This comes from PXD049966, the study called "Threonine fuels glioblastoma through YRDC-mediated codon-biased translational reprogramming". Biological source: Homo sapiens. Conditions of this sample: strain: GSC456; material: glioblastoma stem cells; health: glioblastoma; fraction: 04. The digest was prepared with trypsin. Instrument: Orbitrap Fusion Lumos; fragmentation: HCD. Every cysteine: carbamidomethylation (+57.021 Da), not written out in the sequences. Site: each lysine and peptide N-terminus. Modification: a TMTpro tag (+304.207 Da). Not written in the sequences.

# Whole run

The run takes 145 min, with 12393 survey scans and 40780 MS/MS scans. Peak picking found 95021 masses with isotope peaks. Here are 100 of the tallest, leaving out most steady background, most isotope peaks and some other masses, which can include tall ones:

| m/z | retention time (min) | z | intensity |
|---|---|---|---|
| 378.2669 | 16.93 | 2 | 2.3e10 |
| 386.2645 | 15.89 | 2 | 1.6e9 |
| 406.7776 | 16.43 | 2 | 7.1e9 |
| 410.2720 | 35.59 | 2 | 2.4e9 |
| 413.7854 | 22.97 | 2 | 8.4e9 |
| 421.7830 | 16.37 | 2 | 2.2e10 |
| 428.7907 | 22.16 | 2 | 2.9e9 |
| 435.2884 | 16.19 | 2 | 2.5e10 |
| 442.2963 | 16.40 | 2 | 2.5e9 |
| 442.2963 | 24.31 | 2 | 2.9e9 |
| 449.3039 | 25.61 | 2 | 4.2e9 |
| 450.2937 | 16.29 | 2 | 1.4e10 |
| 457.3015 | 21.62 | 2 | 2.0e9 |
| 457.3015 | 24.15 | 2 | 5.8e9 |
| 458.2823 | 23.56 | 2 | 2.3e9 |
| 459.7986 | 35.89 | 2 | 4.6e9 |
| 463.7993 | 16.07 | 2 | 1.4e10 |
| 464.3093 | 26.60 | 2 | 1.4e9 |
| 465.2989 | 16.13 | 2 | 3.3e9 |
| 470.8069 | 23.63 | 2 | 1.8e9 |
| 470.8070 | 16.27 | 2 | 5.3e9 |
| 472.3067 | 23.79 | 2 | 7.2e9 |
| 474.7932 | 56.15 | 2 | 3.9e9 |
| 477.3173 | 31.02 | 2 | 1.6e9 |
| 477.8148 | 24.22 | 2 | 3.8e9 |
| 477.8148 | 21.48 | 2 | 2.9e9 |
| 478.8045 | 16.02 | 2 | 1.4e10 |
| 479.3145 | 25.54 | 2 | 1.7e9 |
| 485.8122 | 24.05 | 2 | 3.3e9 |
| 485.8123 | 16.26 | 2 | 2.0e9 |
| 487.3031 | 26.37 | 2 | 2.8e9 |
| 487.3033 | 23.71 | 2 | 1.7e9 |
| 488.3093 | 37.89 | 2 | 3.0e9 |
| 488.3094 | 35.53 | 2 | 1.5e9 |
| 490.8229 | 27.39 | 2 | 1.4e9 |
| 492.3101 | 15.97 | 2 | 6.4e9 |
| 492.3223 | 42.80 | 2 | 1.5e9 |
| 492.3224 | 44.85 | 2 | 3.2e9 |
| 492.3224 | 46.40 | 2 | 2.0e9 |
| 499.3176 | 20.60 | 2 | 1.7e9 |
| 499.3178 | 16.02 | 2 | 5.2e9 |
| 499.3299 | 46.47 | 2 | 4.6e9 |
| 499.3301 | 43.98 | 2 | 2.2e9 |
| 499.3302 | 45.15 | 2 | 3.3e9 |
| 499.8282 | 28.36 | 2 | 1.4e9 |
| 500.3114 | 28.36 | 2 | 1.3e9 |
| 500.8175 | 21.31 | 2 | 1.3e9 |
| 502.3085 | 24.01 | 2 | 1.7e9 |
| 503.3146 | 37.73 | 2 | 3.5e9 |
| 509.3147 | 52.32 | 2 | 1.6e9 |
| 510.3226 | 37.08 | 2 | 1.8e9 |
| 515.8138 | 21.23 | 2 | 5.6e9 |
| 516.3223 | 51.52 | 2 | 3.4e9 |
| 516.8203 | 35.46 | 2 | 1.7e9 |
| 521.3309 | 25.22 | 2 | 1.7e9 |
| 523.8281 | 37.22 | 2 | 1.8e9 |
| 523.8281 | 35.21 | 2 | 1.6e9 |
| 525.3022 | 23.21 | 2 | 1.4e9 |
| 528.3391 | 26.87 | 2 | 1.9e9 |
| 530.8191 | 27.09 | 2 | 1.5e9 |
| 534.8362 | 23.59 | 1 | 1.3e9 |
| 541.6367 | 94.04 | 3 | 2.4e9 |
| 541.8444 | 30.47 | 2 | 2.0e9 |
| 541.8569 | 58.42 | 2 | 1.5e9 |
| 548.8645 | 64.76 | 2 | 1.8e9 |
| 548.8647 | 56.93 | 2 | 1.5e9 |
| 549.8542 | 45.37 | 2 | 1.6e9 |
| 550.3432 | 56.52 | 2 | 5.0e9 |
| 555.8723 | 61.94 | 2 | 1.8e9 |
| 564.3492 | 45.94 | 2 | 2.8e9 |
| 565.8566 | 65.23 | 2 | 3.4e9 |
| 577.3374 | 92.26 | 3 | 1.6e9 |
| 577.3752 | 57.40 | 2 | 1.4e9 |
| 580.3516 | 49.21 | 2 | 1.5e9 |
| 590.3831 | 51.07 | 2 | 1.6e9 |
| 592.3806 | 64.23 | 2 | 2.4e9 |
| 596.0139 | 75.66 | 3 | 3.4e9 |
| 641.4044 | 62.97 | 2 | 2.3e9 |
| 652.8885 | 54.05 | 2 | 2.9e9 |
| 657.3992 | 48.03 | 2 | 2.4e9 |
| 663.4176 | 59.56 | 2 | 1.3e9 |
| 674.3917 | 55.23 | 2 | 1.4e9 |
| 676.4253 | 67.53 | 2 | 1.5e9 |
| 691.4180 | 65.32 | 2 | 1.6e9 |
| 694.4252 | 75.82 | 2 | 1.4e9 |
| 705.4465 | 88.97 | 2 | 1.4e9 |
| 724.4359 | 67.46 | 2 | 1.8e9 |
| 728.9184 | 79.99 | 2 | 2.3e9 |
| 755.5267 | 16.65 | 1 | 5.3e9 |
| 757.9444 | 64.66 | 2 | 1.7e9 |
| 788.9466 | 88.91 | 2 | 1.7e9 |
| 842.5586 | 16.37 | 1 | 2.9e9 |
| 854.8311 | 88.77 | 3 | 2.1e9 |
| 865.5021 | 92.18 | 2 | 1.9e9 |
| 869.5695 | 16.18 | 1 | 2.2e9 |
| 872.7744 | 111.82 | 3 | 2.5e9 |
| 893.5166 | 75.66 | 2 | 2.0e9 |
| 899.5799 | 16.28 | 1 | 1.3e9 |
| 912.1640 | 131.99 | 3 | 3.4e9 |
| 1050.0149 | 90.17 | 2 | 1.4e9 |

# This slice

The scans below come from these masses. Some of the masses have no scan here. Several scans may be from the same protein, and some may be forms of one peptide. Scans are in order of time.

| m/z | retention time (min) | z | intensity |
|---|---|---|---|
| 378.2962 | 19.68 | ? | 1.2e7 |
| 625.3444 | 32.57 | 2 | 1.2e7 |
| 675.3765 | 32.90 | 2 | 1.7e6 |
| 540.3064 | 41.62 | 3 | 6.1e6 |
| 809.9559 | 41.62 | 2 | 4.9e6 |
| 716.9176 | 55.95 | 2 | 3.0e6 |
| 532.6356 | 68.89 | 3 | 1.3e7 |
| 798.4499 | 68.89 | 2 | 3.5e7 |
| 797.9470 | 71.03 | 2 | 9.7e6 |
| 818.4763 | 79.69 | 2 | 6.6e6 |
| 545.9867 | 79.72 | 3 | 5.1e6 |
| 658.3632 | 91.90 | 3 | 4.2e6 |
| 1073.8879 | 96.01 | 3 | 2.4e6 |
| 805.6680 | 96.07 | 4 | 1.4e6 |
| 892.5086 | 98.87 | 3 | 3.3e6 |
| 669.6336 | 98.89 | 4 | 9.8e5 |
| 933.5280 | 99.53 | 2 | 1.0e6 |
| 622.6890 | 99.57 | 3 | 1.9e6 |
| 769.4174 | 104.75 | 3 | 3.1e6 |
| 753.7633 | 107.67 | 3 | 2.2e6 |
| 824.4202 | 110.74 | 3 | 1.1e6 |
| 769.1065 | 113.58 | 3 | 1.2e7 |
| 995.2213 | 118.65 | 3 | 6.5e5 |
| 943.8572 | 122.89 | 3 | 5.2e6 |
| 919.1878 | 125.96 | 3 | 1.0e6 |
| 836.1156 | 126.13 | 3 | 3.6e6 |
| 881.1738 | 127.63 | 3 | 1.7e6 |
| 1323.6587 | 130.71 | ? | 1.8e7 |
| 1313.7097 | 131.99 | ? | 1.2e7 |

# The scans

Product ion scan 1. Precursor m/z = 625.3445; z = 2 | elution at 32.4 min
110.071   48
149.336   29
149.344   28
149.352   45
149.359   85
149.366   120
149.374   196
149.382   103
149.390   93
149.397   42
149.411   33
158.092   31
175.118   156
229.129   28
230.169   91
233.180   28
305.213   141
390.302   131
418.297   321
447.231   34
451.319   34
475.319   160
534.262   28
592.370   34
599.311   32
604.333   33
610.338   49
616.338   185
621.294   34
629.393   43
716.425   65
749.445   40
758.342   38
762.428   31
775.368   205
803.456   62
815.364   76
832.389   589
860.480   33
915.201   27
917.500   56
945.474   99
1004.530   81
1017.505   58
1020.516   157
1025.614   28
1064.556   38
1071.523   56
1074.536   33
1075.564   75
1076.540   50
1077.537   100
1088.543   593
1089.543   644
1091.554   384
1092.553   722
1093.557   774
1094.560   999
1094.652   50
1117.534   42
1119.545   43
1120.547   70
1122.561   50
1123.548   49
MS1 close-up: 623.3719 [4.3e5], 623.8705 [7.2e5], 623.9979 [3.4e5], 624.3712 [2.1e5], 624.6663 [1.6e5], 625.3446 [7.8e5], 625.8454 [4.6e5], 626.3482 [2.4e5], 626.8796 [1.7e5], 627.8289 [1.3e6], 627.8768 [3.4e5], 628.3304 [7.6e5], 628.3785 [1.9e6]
Call: LGPGSSGGSAR
Match confidence: 99%
From: Transmembrane protein 11, mitochondrial (TMEM11, P17152)
What each peak is: y1-NH3 (158.092) | y1 (175.118) | y2-NH3 (229.129) | whole tag (305.213) | a1 (390.302) | b1 (418.297) | y5 (447.231) | b2 (475.319) | y6 (534.262) | parent-H2O^2 (616.338) | y7 (621.294) | b4 (629.393) | b5 (716.425) | y9-NH3 (758.342) | y9 (775.368) | b6 (803.456) | y10-NH3 (815.364) | y10 (832.389) | b7 (860.480) | b8 (917.500) | b9 (1004.530) | b10 (1075.564)

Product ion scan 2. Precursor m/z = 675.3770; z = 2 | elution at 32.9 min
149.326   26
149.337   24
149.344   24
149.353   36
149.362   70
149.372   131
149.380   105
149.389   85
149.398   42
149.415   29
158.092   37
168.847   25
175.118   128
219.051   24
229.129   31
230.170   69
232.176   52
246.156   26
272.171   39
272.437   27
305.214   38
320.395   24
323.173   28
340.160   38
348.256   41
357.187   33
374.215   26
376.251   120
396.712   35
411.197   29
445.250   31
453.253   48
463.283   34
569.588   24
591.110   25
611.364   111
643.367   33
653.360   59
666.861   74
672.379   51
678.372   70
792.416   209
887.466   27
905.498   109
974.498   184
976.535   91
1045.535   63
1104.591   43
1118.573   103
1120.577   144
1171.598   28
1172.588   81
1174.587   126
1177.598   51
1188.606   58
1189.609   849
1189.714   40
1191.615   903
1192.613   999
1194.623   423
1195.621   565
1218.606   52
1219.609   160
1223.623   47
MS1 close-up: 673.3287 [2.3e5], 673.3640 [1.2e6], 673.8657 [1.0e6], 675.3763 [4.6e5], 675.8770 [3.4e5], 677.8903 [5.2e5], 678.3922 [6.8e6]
Call: SATNNIAQAR
Match confidence: 55%
Runners-up: ASTNNIAQAR (35%)
The peaks leave doubt about the order of one residue pair.
From: Guanine nucleotide-binding protein G(I)/G(S)/G(O) subunit gamma-7 (GNG7, O60262), if the peptide is right
What each peak is for the first candidate: y1-NH3 (158.092) | y1 (175.118) | y2-NH3 (229.129) | y2 (246.156) | whole tag (305.214) | y3-NH3 (357.187) | y3 (374.215) | y4 (445.250) | b2 (463.283) | parent-NH3^2 (666.861) | y6 (672.379) | b4 (678.372) | b5 (792.416) | y8 (887.466) | b6 (905.498) | b7 (976.535) | b8 (1104.591)

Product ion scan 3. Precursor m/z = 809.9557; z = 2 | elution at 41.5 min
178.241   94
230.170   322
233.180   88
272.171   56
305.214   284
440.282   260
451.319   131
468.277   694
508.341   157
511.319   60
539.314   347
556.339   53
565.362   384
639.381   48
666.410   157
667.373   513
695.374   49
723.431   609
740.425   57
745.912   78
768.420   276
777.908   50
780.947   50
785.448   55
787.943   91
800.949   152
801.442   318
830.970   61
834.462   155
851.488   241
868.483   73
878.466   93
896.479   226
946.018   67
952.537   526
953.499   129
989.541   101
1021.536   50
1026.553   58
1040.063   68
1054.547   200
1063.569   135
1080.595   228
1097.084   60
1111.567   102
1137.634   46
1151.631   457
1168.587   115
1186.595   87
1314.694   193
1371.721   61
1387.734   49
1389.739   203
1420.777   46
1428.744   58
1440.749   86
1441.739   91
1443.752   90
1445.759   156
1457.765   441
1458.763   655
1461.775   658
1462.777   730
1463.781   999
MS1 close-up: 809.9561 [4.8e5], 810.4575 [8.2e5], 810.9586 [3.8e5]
Call: YAQTQGTGGK
Match confidence: 99%
From: Methionine synthase (MTR, Q99707)
What each peak is: whole tag (305.214) | a1 (440.282) | y1 (451.319) | b1 (468.277) | y2 (508.341) | a2 (511.319) | b2 (539.314) | y3 (565.362) | a3 (639.381) | y4 (666.410) | b3 (667.373) | y5 (723.431) | a4 (740.425) | b4 (768.420) | parent-H2O^2 (800.949) | parent-NH3^2 (801.442) | y6-NH3 (834.462) | y6 (851.488) | a5 (868.483) | b5-H2O (878.466) | b5 (896.479) | y7 (952.537) | b6 (953.499) | a7 (1026.553) | b7 (1054.547) | y8-NH3 (1063.569) | y8 (1080.595) | b8 (1111.567) | y9 (1151.631) | b9 (1168.587)

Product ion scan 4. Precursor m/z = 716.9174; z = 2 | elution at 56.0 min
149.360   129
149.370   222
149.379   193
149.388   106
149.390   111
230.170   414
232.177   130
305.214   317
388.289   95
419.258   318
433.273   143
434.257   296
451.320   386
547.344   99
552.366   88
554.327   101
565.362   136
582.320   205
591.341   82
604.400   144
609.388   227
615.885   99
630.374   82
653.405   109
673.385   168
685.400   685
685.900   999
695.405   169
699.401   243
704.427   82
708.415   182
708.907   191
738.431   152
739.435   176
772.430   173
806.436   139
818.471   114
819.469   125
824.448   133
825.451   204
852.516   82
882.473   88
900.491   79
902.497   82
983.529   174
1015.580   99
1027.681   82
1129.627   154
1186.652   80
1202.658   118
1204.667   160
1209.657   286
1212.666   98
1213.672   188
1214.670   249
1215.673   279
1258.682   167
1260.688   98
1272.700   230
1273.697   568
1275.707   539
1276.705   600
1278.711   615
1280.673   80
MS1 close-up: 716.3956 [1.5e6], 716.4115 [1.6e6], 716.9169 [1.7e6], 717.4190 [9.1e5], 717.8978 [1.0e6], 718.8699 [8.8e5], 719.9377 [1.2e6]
Call: NYIEGTK
Match confidence: 99%
From: Cytosolic non-specific dipeptidase (CNDP2, Q96KP4) (or a close relative)
What each peak is: whole tag (305.214) | b1 (419.258) | y1 (451.320) | y2 (552.366) | a2 (554.327) | b2 (582.320) | y3 (609.388) | b3 (695.405) | y4 (738.431) | b4-H2O (806.436) | b4 (824.448)

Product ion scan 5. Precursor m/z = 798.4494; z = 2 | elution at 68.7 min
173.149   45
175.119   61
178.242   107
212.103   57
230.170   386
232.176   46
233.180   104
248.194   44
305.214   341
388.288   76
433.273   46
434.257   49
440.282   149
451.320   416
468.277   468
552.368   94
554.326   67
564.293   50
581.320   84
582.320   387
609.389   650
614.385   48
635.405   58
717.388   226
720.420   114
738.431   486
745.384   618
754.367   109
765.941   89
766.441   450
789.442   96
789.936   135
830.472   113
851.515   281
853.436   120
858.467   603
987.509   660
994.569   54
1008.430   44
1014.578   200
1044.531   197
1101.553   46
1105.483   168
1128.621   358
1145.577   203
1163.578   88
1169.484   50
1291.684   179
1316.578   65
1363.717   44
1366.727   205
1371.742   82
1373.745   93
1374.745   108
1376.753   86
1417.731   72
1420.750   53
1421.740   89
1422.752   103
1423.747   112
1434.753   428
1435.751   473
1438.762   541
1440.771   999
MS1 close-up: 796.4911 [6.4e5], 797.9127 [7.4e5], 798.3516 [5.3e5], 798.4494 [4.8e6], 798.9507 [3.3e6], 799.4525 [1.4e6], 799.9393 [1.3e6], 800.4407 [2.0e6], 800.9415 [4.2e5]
Against scan 4, this peptide measures about 163.06 Da heavier. Recurring here: that scan's y1, y2, y3 and y4. Shifted by that mass: that scan's b1 to 582.320 (b2 here), b2 to 745.384 (b3 here), b3 to 858.467 (b4 here), b4 to 987.509 (b5 here).
Call: YNYIEGTK
Match confidence: 99%
From: Cytosolic non-specific dipeptidase (CNDP2, Q96KP4)
What each peak is: whole tag (305.214) | a1 (440.282) | y1 (451.320) | b1 (468.277) | y2 (552.368) | a2 (554.326) | b2 (582.320) | y3 (609.389) | a3 (717.388) | y4-H2O (720.420) | y4 (738.431) | b3 (745.384) | parent-H2O^2 (789.442) | parent-NH3^2 (789.936) | a4 (830.472) | y5 (851.515) | b4 (858.467) | b5 (987.509) | y6 (1014.578) | b6 (1044.531) | y7 (1128.621) | b7 (1145.577)

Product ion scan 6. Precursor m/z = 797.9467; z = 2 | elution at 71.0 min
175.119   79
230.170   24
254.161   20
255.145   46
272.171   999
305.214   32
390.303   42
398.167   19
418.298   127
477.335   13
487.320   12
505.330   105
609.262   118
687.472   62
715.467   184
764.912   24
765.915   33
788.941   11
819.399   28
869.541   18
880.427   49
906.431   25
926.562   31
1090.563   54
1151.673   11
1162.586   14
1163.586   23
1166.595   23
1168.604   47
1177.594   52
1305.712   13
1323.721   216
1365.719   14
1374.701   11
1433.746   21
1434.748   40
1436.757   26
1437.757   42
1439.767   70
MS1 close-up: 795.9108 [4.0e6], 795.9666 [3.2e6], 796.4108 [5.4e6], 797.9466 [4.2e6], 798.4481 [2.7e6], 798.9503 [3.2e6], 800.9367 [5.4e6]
Call: LSPLPGGPGAGDPR
Match confidence: 99%
From: NGFI-A-binding protein 2 (NAB2, Q15742)
What each peak is: y1 (175.119) | y2-H2O (254.161) | y2-NH3 (255.145) | y2 (272.171) | whole tag (305.214) | a1 (390.303) | internal PGAGD (398.167) | b1 (418.298) | a2 (477.335) | b2-H2O (487.320) | b2 (505.330) | a4 (687.472) | b4 (715.467) | parent-H2O^2 (788.941) | b6 (869.541) | y10 (880.427) | b7 (926.562) | y12 (1090.563) | b10 (1151.673) | y13 (1177.594) | b12-H2O (1305.712) | b12 (1323.721)

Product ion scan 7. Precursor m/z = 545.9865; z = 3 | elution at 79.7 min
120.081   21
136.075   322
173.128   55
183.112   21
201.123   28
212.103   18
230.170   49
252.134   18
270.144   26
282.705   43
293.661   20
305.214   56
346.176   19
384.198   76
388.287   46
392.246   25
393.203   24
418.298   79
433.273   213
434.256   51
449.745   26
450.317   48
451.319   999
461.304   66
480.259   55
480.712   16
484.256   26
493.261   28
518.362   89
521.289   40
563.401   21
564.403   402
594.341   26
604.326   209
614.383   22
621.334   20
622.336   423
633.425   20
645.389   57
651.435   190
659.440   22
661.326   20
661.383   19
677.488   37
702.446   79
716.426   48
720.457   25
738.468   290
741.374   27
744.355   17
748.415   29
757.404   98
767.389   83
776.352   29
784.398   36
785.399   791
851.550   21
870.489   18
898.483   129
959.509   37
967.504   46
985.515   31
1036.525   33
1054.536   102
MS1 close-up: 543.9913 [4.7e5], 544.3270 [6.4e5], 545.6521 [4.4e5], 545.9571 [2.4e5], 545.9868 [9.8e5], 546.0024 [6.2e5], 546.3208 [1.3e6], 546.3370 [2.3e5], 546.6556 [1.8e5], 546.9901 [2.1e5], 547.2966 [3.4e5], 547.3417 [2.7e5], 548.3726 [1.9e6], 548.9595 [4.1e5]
Call: ESTYLSSLK
Match confidence: 99%
From: NGFI-A-binding protein 2 (NAB2, Q15742)
What each peak is: imm Y (136.075) | internal LS-CO (173.128) | internal LS-H2O (183.112) | internal LS (201.123) | y2^2 (282.705) | whole tag (305.214) | b1 (434.256) | y1 (451.319) | b2 (521.289) | y2 (564.403) | a3 (594.341) | b3-H2O (604.326) | b3 (622.336) | y3-H2O (633.425) | y3 (651.435) | y4-H2O (720.457) | y4 (738.468) | a4 (757.404) | b4-H2O (767.389) | b4 (785.399) | y5 (851.550) | a5 (870.489) | b5 (898.483) | b6-H2O (967.504) | b6 (985.515) | b7-H2O (1054.536)

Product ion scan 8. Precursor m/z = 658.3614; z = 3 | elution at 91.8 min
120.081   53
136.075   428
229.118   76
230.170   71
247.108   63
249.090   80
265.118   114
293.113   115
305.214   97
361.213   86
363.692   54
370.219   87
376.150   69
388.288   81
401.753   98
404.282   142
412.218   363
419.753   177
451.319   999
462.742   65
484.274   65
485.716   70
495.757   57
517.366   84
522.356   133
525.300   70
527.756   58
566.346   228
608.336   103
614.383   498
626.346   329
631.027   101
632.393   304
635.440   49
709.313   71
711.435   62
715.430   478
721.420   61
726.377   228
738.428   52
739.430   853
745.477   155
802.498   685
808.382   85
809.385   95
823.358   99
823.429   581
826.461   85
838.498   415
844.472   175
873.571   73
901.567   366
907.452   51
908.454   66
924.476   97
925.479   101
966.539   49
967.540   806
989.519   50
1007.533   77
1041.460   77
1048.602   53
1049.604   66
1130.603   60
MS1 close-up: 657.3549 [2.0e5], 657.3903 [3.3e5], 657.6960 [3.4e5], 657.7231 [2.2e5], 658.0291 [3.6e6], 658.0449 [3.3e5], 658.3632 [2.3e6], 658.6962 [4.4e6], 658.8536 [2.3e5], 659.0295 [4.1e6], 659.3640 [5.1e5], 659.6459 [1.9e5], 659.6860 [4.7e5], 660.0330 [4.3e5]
Call: VIDLGVM(ox)TPCDK selected as M+1
Match confidence: 99%
From: Methionine synthase (MTR, Q99707)
What each peak is: internal ID (229.118) | internal M(ox)T (249.090) | whole tag (305.214) | y3^2 (363.692) | b1 (404.282) | y4^2 (412.218) | y1 (451.319) | y5^2 (462.742) | b2 (517.366) | y2 (566.346) | b3-H2O (614.383) | b3 (632.393) | y3 (726.377) | b4 (745.477) | b5 (802.498) | y4 (823.429) | a6 (873.571) | b6 (901.567) | y5-NH3 (907.452) | y5-NH3+i (908.454) | y5 (924.476) | y5+i (925.479) | b7 (1048.602) | b7+i (1049.604)

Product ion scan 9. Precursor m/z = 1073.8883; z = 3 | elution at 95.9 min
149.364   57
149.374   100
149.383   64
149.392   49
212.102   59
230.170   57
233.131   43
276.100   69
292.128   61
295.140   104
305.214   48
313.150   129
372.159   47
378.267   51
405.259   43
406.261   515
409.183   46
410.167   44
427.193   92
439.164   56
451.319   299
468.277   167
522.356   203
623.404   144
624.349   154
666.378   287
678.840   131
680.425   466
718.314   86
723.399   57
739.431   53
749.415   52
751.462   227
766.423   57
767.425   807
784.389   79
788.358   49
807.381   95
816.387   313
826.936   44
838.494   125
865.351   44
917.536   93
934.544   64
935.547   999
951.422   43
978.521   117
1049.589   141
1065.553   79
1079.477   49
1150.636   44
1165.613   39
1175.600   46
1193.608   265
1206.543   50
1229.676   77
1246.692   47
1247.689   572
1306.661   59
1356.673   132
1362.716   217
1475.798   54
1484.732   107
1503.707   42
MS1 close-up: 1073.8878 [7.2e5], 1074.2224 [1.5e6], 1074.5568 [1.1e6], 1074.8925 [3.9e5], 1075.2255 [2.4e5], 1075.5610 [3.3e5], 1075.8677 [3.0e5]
Call: TPYTPNSQYQM(ox)LLDPTNPSAGTAK
Match confidence: 99%
From: MYND-type zinc finger-containing chromatin reader ZMYND8 (ZMYND8, Q9ULU4)
What each peak is: internal PN (212.102) | internal QM(ox) (276.100) | internal QY (292.128) | internal TPN-H2O (295.140) | whole tag (305.214) | internal TPN (313.150) | a1 (378.267) | b1 (406.261) | internal PNSQ (427.193) | internal YQM(ox) (439.164) | y1 (451.319) | y7^2 (468.277) | y2 (522.356) | y3 (623.404) | y10^2 (624.349) | b3 (666.378) | y4 (680.425) | internal PNSQYQ (718.314) | a4 (739.431) | b4-H2O (749.415) | y5 (751.462) | b4 (767.425) | y6 (838.494) | y7-H2O (917.536) | y7 (935.547) | b6 (978.521) | y8 (1049.589) | b7 (1065.553) | y9 (1150.636) | a8 (1165.613) | b8-H2O (1175.600) | b8 (1193.608) | y10-H2O (1229.676) | y10 (1247.689) | b9 (1356.673) | y11 (1362.716) | y12 (1475.798) | b10 (1484.732)

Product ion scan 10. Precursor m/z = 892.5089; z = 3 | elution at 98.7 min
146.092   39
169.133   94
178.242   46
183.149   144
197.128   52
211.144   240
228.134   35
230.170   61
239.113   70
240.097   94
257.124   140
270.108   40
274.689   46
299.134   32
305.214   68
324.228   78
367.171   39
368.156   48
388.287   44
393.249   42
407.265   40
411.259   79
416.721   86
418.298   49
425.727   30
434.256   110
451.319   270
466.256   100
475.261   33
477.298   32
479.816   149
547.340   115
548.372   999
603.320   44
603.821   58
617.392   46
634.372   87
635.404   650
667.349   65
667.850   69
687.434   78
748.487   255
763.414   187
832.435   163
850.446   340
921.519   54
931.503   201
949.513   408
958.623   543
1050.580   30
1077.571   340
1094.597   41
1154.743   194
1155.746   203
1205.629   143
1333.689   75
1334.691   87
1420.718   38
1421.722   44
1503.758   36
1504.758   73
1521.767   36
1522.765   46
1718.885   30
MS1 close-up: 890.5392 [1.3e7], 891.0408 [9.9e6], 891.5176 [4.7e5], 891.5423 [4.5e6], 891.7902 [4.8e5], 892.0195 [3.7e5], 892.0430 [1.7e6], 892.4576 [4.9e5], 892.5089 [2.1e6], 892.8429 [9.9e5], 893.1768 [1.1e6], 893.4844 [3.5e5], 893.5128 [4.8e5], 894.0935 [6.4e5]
Call: ELSESVQQQSTPVPLISPK
Match confidence: 99%
From: MYND-type zinc finger-containing chromatin reader ZMYND8 (ZMYND8, Q9ULU4)
What each peak is: internal PV-CO (169.133) | internal PL-CO (183.149) | internal PV (197.128) | internal PL (211.144) | internal VQ (228.134) | internal QQ (257.124) | y2^2 (274.689) | whole tag (305.214) | internal PLI (324.228) | internal PVPL (407.265) | internal PLIS (411.259) | b1 (434.256) | y1 (451.319) | y6^2 (479.816) | b2 (547.340) | y2 (548.372) | y3-H2O (617.392) | b3 (634.372) | y3 (635.404) | y4 (748.487) | b4 (763.414) | b5-H2O (832.435) | b5 (850.446) | a6 (921.519) | b6-H2O (931.503) | b6 (949.513) | y6 (958.623) | b7 (1077.571) | y8 (1154.743) | y8+i (1155.746) | b8 (1205.629) | b9 (1333.689) | b9+i (1334.691) | b10 (1420.718) | b10+i (1421.722) | b11-H2O (1503.758) | b11 (1521.767) | b11+i (1522.765)

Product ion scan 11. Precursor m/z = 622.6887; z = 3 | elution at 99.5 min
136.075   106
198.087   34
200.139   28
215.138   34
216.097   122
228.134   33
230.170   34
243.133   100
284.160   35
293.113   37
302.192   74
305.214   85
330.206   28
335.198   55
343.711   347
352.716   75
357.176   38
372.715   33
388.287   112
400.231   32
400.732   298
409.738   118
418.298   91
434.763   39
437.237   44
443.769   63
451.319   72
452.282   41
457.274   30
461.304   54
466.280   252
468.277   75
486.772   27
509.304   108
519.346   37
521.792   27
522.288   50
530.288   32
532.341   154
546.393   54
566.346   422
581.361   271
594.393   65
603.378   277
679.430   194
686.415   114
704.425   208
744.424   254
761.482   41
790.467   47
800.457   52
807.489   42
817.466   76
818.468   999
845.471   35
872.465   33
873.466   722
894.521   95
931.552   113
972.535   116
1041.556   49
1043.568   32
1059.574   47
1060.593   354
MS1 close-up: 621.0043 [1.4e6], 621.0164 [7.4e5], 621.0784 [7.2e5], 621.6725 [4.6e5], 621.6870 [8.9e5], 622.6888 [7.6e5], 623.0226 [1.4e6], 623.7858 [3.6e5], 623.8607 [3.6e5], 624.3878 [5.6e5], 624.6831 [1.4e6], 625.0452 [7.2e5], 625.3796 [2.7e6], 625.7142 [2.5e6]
Call: YLYEVSQLKD
Match confidence: 99%
From: Cytosolic non-specific dipeptidase (CNDP2, Q96KP4)
What each peak is: imm Y (136.075) | whole tag (305.214) | b1 (468.277) | y2 (566.346) | b2 (581.361) | y3 (679.430) | b3 (744.424) | internal SQLK (761.482) | y4-NH3 (790.467) | y4 (807.489) | a4 (845.471) | b4 (873.466) | y5 (894.521) | b5 (972.535) | b6-H2O (1041.556) | b6 (1059.574)

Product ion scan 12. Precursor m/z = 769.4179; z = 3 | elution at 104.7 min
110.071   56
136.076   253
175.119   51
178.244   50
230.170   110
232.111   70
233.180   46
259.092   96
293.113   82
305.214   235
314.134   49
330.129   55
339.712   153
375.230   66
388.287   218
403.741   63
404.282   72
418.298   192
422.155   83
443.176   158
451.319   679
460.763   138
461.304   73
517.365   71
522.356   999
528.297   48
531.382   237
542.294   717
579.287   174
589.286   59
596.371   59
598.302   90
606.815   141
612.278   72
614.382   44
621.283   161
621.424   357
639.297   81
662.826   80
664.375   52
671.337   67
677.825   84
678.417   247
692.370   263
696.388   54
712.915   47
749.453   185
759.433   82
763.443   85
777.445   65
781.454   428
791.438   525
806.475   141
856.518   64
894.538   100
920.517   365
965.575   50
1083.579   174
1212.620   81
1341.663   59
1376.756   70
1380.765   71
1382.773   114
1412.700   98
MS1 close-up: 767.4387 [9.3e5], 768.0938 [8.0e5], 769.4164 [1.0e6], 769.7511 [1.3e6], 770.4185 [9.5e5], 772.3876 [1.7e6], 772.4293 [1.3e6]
Call: LIM(ox)AGNYEEALCVAK
Match confidence: 99%
From: Methionine synthase (MTR, Q99707)
What each peak is: imm Y (136.076) | internal EE (259.092) | internal YE (293.113) | whole tag (305.214) | internal EEA (330.129) | b1 (418.298) | internal YEE (422.155) | y1 (451.319) | y2 (522.356) | b2 (531.382) | y3 (621.424) | b3 (678.417) | b4 (749.453) | y4-H2O (763.443) | y4 (781.454) | b5 (806.475) | b6-CH4SO (856.518) | y5 (894.538) | b6 (920.517) | y6 (965.575) | b7 (1083.579) | b8 (1212.620) | b9 (1341.663) | b10 (1412.700)

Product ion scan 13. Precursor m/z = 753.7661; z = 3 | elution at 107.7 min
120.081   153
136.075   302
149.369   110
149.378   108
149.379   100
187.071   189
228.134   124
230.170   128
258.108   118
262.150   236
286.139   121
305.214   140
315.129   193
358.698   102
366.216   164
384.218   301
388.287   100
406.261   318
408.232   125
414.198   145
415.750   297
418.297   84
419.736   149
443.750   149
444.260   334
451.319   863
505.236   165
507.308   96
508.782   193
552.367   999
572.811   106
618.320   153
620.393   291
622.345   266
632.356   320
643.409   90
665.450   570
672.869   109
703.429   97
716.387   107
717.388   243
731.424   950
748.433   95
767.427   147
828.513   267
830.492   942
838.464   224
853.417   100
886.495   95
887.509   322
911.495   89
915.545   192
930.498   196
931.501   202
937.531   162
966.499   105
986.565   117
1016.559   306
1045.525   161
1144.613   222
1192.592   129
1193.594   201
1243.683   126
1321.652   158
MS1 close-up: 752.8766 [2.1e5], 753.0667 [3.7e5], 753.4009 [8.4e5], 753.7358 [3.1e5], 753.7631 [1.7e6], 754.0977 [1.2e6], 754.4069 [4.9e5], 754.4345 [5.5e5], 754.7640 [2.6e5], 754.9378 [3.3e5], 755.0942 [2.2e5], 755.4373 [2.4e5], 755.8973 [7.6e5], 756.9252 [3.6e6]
Call: TPEVVGEQVTSYLTK
Match confidence: 90%
From: Cytosolic non-specific dipeptidase (CNDP2, Q96KP4)
What each peak is: imm Y (136.075) | internal GE (187.071) | internal QV (228.134) | internal EQ (258.108) | internal VGE (286.139) | whole tag (305.214) | internal GEQ (315.129) | b1 (406.261) | internal VGEQ (414.198) | y1 (451.319) | y2 (552.367) | b3 (632.356) | y3 (665.450) | a4 (703.429) | b4 (731.424) | y4 (828.513) | b5 (830.492) | b6 (887.509) | y5 (915.545) | b7 (1016.559) | b8 (1144.613) | b9 (1243.683)

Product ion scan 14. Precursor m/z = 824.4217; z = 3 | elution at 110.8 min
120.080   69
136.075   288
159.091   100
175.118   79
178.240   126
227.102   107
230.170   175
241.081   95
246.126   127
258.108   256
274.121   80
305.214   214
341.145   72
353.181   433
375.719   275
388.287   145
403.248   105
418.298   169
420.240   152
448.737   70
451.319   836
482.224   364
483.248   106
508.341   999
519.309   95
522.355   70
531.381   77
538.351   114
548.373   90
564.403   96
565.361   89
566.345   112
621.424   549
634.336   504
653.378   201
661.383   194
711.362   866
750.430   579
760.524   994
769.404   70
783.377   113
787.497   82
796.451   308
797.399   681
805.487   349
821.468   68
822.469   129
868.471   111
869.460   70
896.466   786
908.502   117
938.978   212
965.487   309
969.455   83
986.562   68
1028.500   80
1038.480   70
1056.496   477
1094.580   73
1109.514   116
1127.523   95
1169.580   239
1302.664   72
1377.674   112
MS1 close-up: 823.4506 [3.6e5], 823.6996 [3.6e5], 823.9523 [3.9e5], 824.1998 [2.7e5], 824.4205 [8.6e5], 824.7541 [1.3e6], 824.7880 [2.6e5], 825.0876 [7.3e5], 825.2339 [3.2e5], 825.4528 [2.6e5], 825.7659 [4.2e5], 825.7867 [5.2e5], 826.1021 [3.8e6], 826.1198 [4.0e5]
Call: DVDYVCISDNYW(ox)LGK
Match confidence: 75%
Runners-up: other (25%)
From: Cytosolic non-specific dipeptidase (CNDP2, Q96KP4), if the peptide is right
What each peak is: imm Y (136.075) | imm W (159.091) | whole tag (305.214) | b1 (420.240) | y1 (451.319) | y2 (508.341) | b2 (519.309) | y3 (621.424) | b3 (634.336) | a4 (769.404) | b4 (797.399) | y4-H2O (805.487) | a5 (868.471) | b5 (896.466) | y5 (986.562) | a6 (1028.500) | b6-H2O (1038.480) | b6 (1056.496) | b7 (1169.580) | y8 (1302.664)

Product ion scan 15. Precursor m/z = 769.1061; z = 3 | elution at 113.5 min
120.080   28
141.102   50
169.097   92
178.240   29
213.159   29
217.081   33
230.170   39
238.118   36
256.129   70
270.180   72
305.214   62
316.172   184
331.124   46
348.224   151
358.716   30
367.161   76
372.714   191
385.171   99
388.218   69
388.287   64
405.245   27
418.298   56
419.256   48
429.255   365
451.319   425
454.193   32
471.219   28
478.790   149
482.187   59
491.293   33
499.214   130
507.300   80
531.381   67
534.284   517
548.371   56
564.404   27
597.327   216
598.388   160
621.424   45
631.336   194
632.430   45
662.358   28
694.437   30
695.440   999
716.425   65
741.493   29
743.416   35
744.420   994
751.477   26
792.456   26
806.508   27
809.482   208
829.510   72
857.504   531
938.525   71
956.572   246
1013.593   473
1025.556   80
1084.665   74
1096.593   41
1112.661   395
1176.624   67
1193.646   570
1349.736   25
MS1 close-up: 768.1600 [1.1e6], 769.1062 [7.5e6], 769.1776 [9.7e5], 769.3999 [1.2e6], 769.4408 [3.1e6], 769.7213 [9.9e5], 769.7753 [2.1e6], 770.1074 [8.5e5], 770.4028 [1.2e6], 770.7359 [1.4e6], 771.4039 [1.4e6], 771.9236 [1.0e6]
Call: NDPLLVGVPASENPFK
Match confidence: 99%
From: Guanine nucleotide-binding protein G(I)/G(S)/G(O) subunit gamma-7 (GNG7, O60262)
What each peak is: imm F (120.080) | internal PA-CO (141.102) | internal PA (169.097) | internal LV (213.159) | internal SE (217.081) | internal PAS-H2O (238.118) | internal PAS (256.129) | internal LVG (270.180) | whole tag (305.214) | internal SEN (331.124) | y3^2 (348.224) | internal PASE (385.171) | y4^2 (405.245) | b1 (419.256) | y1 (451.319) | internal PASEN (499.214) | b2 (534.284) | y8^2 (597.327) | y2 (598.388) | b3 (631.336) | y3 (695.440) | a4 (716.425) | b4 (744.420) | y4-NH3 (792.456) | y4 (809.482) | a5 (829.510) | b5 (857.504) | y5 (938.525) | b6 (956.572) | b7 (1013.593) | y6 (1025.556) | a8 (1084.665) | y7 (1096.593) | b8 (1112.661) | y8-NH3 (1176.624) | y8 (1193.646) | y10 (1349.736)

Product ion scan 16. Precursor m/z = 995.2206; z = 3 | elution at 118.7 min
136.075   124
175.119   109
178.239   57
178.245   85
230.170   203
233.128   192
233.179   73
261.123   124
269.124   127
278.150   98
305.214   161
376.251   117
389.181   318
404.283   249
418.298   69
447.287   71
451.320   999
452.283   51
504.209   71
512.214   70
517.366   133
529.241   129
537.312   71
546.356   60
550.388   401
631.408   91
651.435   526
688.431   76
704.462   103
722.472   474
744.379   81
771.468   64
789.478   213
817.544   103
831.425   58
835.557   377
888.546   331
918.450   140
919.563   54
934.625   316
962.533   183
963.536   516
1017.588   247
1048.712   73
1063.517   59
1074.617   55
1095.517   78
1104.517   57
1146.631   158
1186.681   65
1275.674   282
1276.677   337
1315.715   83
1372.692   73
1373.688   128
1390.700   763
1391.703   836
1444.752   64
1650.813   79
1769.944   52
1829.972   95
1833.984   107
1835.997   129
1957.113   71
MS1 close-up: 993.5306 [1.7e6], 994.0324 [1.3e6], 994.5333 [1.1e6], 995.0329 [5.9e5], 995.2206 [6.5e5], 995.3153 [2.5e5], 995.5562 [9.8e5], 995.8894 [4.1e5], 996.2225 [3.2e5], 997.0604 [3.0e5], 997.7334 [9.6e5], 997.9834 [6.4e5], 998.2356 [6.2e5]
Call: VLNGTVEEEDPYQGTIVLATVK
Match confidence: 99%
From: Methionine synthase (MTR, Q99707)
What each peak is: imm Y (136.075) | internal PY-CO (233.128) | internal PY (261.123) | whole tag (305.214) | internal PYQ (389.181) | b1 (404.283) | y1 (451.320) | internal DPYQ (504.209) | b2 (517.366) | y2 (550.388) | b3 (631.408) | y3 (651.435) | b4 (688.431) | y4-H2O (704.462) | y4 (722.472) | b5-H2O (771.468) | b5 (789.478) | y5-H2O (817.544) | y5 (835.557) | b6 (888.546) | y6 (934.625) | b7 (1017.588) | b8 (1146.631) | b9 (1275.674) | b9+i (1276.677) | b10-H2O (1372.692) | b10 (1390.700) | b10+i (1391.703) | b12 (1650.813)

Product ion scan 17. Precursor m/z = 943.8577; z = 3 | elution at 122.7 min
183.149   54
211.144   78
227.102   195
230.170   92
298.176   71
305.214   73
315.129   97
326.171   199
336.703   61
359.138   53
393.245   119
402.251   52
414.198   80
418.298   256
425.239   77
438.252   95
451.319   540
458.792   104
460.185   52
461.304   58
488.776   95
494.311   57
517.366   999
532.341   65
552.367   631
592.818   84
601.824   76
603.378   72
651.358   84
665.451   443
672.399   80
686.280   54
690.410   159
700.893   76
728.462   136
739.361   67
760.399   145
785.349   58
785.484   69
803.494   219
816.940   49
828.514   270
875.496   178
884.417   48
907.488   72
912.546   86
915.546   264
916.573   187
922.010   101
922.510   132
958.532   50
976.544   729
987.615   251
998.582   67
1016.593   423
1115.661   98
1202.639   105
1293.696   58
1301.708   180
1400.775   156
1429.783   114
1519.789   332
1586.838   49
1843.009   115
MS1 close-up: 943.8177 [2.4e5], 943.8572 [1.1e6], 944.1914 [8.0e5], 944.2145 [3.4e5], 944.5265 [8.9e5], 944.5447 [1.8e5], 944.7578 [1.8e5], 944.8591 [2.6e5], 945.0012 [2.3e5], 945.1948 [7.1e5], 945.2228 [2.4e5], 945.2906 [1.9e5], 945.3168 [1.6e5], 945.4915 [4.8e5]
Relative to scan 13, the neutral mass is about 570.27 Da heavier. The peaks in common include scan 13's y1, y2, y3, y4 and y5. Moved by the same mass: scan 13's b1 to 976.544 (b6 here), b3 to 1202.639 (b8 here), b4 to 1301.708 (b9 here), b5 to 1400.775 (b10 here), b7 to 1586.838 (b12 here).
Call: LVPNM(ox)TPEVVGEQVTSYLTK
Match confidence: 99%
From: Cytosolic non-specific dipeptidase (CNDP2, Q96KP4)
What each peak is: internal PE (227.102) | whole tag (305.214) | internal GEQ (315.129) | internal PEV (326.171) | internal PNM(ox) (359.138) | internal VGEQ (414.198) | b1 (418.298) | internal PEVV (425.239) | y1 (451.319) | internal PNM(ox)T (460.185) | b2 (517.366) | y2 (552.367) | y3 (665.451) | internal PNM(ox)TPE (686.280) | b4 (728.462) | y4 (828.514) | b5 (875.496) | b6-CH4SO (912.546) | y5 (915.546) | b6-H2O (958.532) | b6 (976.544) | y6-H2O (998.582) | y6 (1016.593) | y7 (1115.661) | b8 (1202.639) | b9 (1301.708) | b10 (1400.775) | y10 (1429.783) | b12 (1586.838)

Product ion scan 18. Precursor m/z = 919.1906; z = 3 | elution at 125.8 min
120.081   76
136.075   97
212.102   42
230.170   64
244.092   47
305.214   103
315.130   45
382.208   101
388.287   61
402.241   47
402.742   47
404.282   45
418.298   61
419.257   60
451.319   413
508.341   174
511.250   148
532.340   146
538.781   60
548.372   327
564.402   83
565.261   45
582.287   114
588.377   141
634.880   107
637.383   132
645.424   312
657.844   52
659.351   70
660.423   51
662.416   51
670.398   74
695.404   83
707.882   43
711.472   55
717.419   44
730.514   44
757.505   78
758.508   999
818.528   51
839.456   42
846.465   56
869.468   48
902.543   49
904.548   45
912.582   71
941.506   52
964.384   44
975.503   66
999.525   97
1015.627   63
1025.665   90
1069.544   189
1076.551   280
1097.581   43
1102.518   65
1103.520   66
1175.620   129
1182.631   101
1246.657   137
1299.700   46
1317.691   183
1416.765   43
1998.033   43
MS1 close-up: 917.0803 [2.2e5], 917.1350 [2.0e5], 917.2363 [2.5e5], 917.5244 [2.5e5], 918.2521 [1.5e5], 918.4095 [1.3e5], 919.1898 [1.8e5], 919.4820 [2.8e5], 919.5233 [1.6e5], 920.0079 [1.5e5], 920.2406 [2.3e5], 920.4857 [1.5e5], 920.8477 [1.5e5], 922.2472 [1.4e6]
Call: NILIPGINEAVAAVTEEEHK
Match confidence: 99%
From: Cytosolic non-specific dipeptidase (CNDP2, Q96KP4)
What each peak is: internal NE (244.092) | whole tag (305.214) | internal NEA (315.130) | internal PGIN (382.208) | b1 (419.257) | y1 (451.319) | internal PGINE (511.250) | b2 (532.340) | y6^2 (538.781) | internal PGINEA (582.287) | y2 (588.377) | b3 (645.424) | y9^2 (659.351) | y3 (717.419) | a4 (730.514) | b4 (758.508) | y4 (846.465) | b6 (912.582) | y5 (975.503) | y16^2 (999.525) | b7 (1025.665) | y6 (1076.551) | y7 (1175.620) | y8 (1246.657) | y9 (1317.691) | y10 (1416.765) | y16 (1998.033)

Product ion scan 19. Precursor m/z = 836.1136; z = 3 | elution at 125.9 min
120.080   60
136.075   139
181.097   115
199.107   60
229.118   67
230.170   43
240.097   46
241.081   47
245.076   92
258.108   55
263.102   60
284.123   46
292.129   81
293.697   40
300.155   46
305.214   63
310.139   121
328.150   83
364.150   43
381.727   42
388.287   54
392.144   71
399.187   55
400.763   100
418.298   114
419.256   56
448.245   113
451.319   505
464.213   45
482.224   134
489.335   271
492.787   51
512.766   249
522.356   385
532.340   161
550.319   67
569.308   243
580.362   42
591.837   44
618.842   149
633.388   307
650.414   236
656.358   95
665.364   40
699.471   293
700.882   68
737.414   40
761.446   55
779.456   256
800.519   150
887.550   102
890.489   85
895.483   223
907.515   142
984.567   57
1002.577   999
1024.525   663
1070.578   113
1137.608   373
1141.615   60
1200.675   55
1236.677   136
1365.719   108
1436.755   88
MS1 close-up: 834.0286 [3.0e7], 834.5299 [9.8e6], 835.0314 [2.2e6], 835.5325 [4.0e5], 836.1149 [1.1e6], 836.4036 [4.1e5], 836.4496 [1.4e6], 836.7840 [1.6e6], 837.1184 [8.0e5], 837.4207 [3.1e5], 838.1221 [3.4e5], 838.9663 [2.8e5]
Call: NITFDELVEAYQEQAK
Match confidence: 99%
From: Methionine synthase (MTR, Q99707)
What each peak is: imm F (120.080) | imm Y (136.075) | internal VE (229.118) | internal QE-H2O (240.097) | internal DE (245.076) | internal QE (258.108) | internal FD (263.102) | internal YQ (292.129) | internal VEA (300.155) | whole tag (305.214) | internal TFD (364.150) | internal FDE (392.144) | b1 (419.256) | y1 (451.319) | y2 (522.356) | b2 (532.340) | b3 (633.388) | y3 (650.414) | y4-H2O (761.446) | y4 (779.456) | y5-NH3 (890.489) | b5 (895.483) | y5 (907.515) | b6 (1024.525) | y6 (1070.578) | b7 (1137.608) | y7 (1141.615) | b8 (1236.677) | b9 (1365.719) | b10 (1436.755)

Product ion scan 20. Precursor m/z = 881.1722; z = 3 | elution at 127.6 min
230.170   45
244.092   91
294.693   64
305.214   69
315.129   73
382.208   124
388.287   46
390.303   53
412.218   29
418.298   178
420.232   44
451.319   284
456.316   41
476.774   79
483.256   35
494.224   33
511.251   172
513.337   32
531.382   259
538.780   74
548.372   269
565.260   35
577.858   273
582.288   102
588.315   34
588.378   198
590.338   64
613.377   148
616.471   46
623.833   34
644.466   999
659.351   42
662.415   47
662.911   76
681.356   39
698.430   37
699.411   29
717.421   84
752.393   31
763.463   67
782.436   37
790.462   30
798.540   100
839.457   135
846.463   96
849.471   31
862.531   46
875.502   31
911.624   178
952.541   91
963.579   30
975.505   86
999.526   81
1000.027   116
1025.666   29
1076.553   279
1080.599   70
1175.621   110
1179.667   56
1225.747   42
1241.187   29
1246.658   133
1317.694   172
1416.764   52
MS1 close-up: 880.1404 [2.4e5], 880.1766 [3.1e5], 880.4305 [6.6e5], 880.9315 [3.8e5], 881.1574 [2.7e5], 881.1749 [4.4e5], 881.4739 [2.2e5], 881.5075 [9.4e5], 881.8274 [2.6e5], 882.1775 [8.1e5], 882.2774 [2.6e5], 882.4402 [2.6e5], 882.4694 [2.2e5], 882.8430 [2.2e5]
Relative to scan 18, the neutral mass is about 114.06 Da lighter. Shared peaks include scan 18's y6, y6^2, y7, y8, y9, y9^2, y10 and y16^2. Moved by the same mass: scan 18's b3 to 531.382 (b2 here), b4 to 644.466 (b3 here), b6 to 798.540 (b5 here), b7 to 911.624 (b6 here).
Call: ILIPGINEAVAAVTEEEHK
Match confidence: 99%
From: Cytosolic non-specific dipeptidase (CNDP2, Q96KP4)
What each peak is: internal NE (244.092) | y2^2 (294.693) | whole tag (305.214) | internal NEA (315.129) | internal PGIN (382.208) | a1 (390.303) | b1 (418.298) | y1 (451.319) | internal PGINE (511.251) | b2 (531.382) | y6^2 (538.780) | internal PGINEA (582.288) | y7^2 (588.315) | y2 (588.378) | a3 (616.471) | y8^2 (623.833) | b3 (644.466) | y9^2 (659.351) | y3-H2O (699.411) | y3 (717.421) | b5 (798.540) | y4 (846.463) | parent-NH3^3 (875.502) | b6 (911.624) | y5 (975.505) | y16^2 (999.526) | y16^2+i (1000.027) | b7 (1025.666) | y6 (1076.553) | y7 (1175.621) | b9 (1225.747) | y8 (1246.658) | y9 (1317.694) | y10 (1416.764)

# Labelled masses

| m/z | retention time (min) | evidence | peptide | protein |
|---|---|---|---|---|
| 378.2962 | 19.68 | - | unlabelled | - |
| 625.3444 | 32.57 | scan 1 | LGPGSSGGSAR | TMEM11 |
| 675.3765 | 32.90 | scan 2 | SATNNIAQAR (uncertain) | GNG7, if the peptide is right |
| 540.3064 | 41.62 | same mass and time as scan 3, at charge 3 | YAQTQGTGGK | MTR |
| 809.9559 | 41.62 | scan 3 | YAQTQGTGGK | MTR |
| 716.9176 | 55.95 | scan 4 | NYIEGTK | CNDP2 (or a close relative) |
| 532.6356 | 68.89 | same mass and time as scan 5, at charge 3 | YNYIEGTK | CNDP2 |
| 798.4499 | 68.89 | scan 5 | YNYIEGTK | CNDP2 |
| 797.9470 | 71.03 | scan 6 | LSPLPGGPGAGDPR | NAB2 |
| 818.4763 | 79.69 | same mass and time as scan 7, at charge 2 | ESTYLSSLK | NAB2 |
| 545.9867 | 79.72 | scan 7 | ESTYLSSLK | NAB2 |
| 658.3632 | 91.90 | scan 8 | VIDLGVM(ox)TPCDK selected as M+1 | MTR |
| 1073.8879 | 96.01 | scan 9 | TPYTPNSQYQM(ox)LLDPTNPSAGTAK | ZMYND8 |
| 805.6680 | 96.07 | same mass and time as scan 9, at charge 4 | TPYTPNSQYQM(ox)LLDPTNPSAGTAK | ZMYND8 |
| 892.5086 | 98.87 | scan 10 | ELSESVQQQSTPVPLISPK | ZMYND8 |
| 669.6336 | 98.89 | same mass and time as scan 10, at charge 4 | ELSESVQQQSTPVPLISPK | ZMYND8 |
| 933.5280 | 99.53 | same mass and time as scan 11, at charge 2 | YLYEVSQLKD | CNDP2 |
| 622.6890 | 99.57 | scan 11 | YLYEVSQLKD | CNDP2 |
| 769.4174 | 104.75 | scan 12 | LIM(ox)AGNYEEALCVAK | MTR |
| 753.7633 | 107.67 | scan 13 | TPEVVGEQVTSYLTK | CNDP2 |
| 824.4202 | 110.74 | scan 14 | DVDYVCISDNYW(ox)LGK (uncertain) | CNDP2, if the peptide is right |
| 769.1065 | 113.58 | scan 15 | NDPLLVGVPASENPFK | GNG7 |
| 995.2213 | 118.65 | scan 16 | VLNGTVEEEDPYQGTIVLATVK | MTR |
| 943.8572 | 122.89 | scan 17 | LVPNM(ox)TPEVVGEQVTSYLTK | CNDP2 |
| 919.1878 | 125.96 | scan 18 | NILIPGINEAVAAVTEEEHK | CNDP2 |
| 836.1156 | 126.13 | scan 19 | NITFDELVEAYQEQAK | MTR |
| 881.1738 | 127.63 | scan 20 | ILIPGINEAVAAVTEEEHK | CNDP2 |
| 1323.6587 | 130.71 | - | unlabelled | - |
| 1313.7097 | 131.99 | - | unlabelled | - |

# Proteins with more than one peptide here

- Scans 3, 8, 12, 16 and 19: 5 peptides of Methionine synthase (MTR, Q99707). These scans cover residues 166-181, 389-403, 649-658, 760-781 and 803-814 of its 1265 residues.
- Scans 4, 5, 11, 13, 17, 18 and 20: 7 peptides of Cytosolic non-specific dipeptidase (CNDP2, Q96KP4). These scans cover residues 256-275, 344-363, 454-461 and 466-475 of its 475 residues. 1 of the peptides could also come from a close relative. Scan 14 may belong here too.
- Scans 6 and 7: 2 peptides of NGFI-A-binding protein 2 (NAB2, Q15742). These scans cover residues 170-183 and 353-361 of its 525 residues.
- Scans 9 and 10: 2 peptides of MYND-type zinc finger-containing chromatin reader ZMYND8 (ZMYND8, Q9ULU4). These scans cover residues 367-390 and 531-549 of its 1186 residues.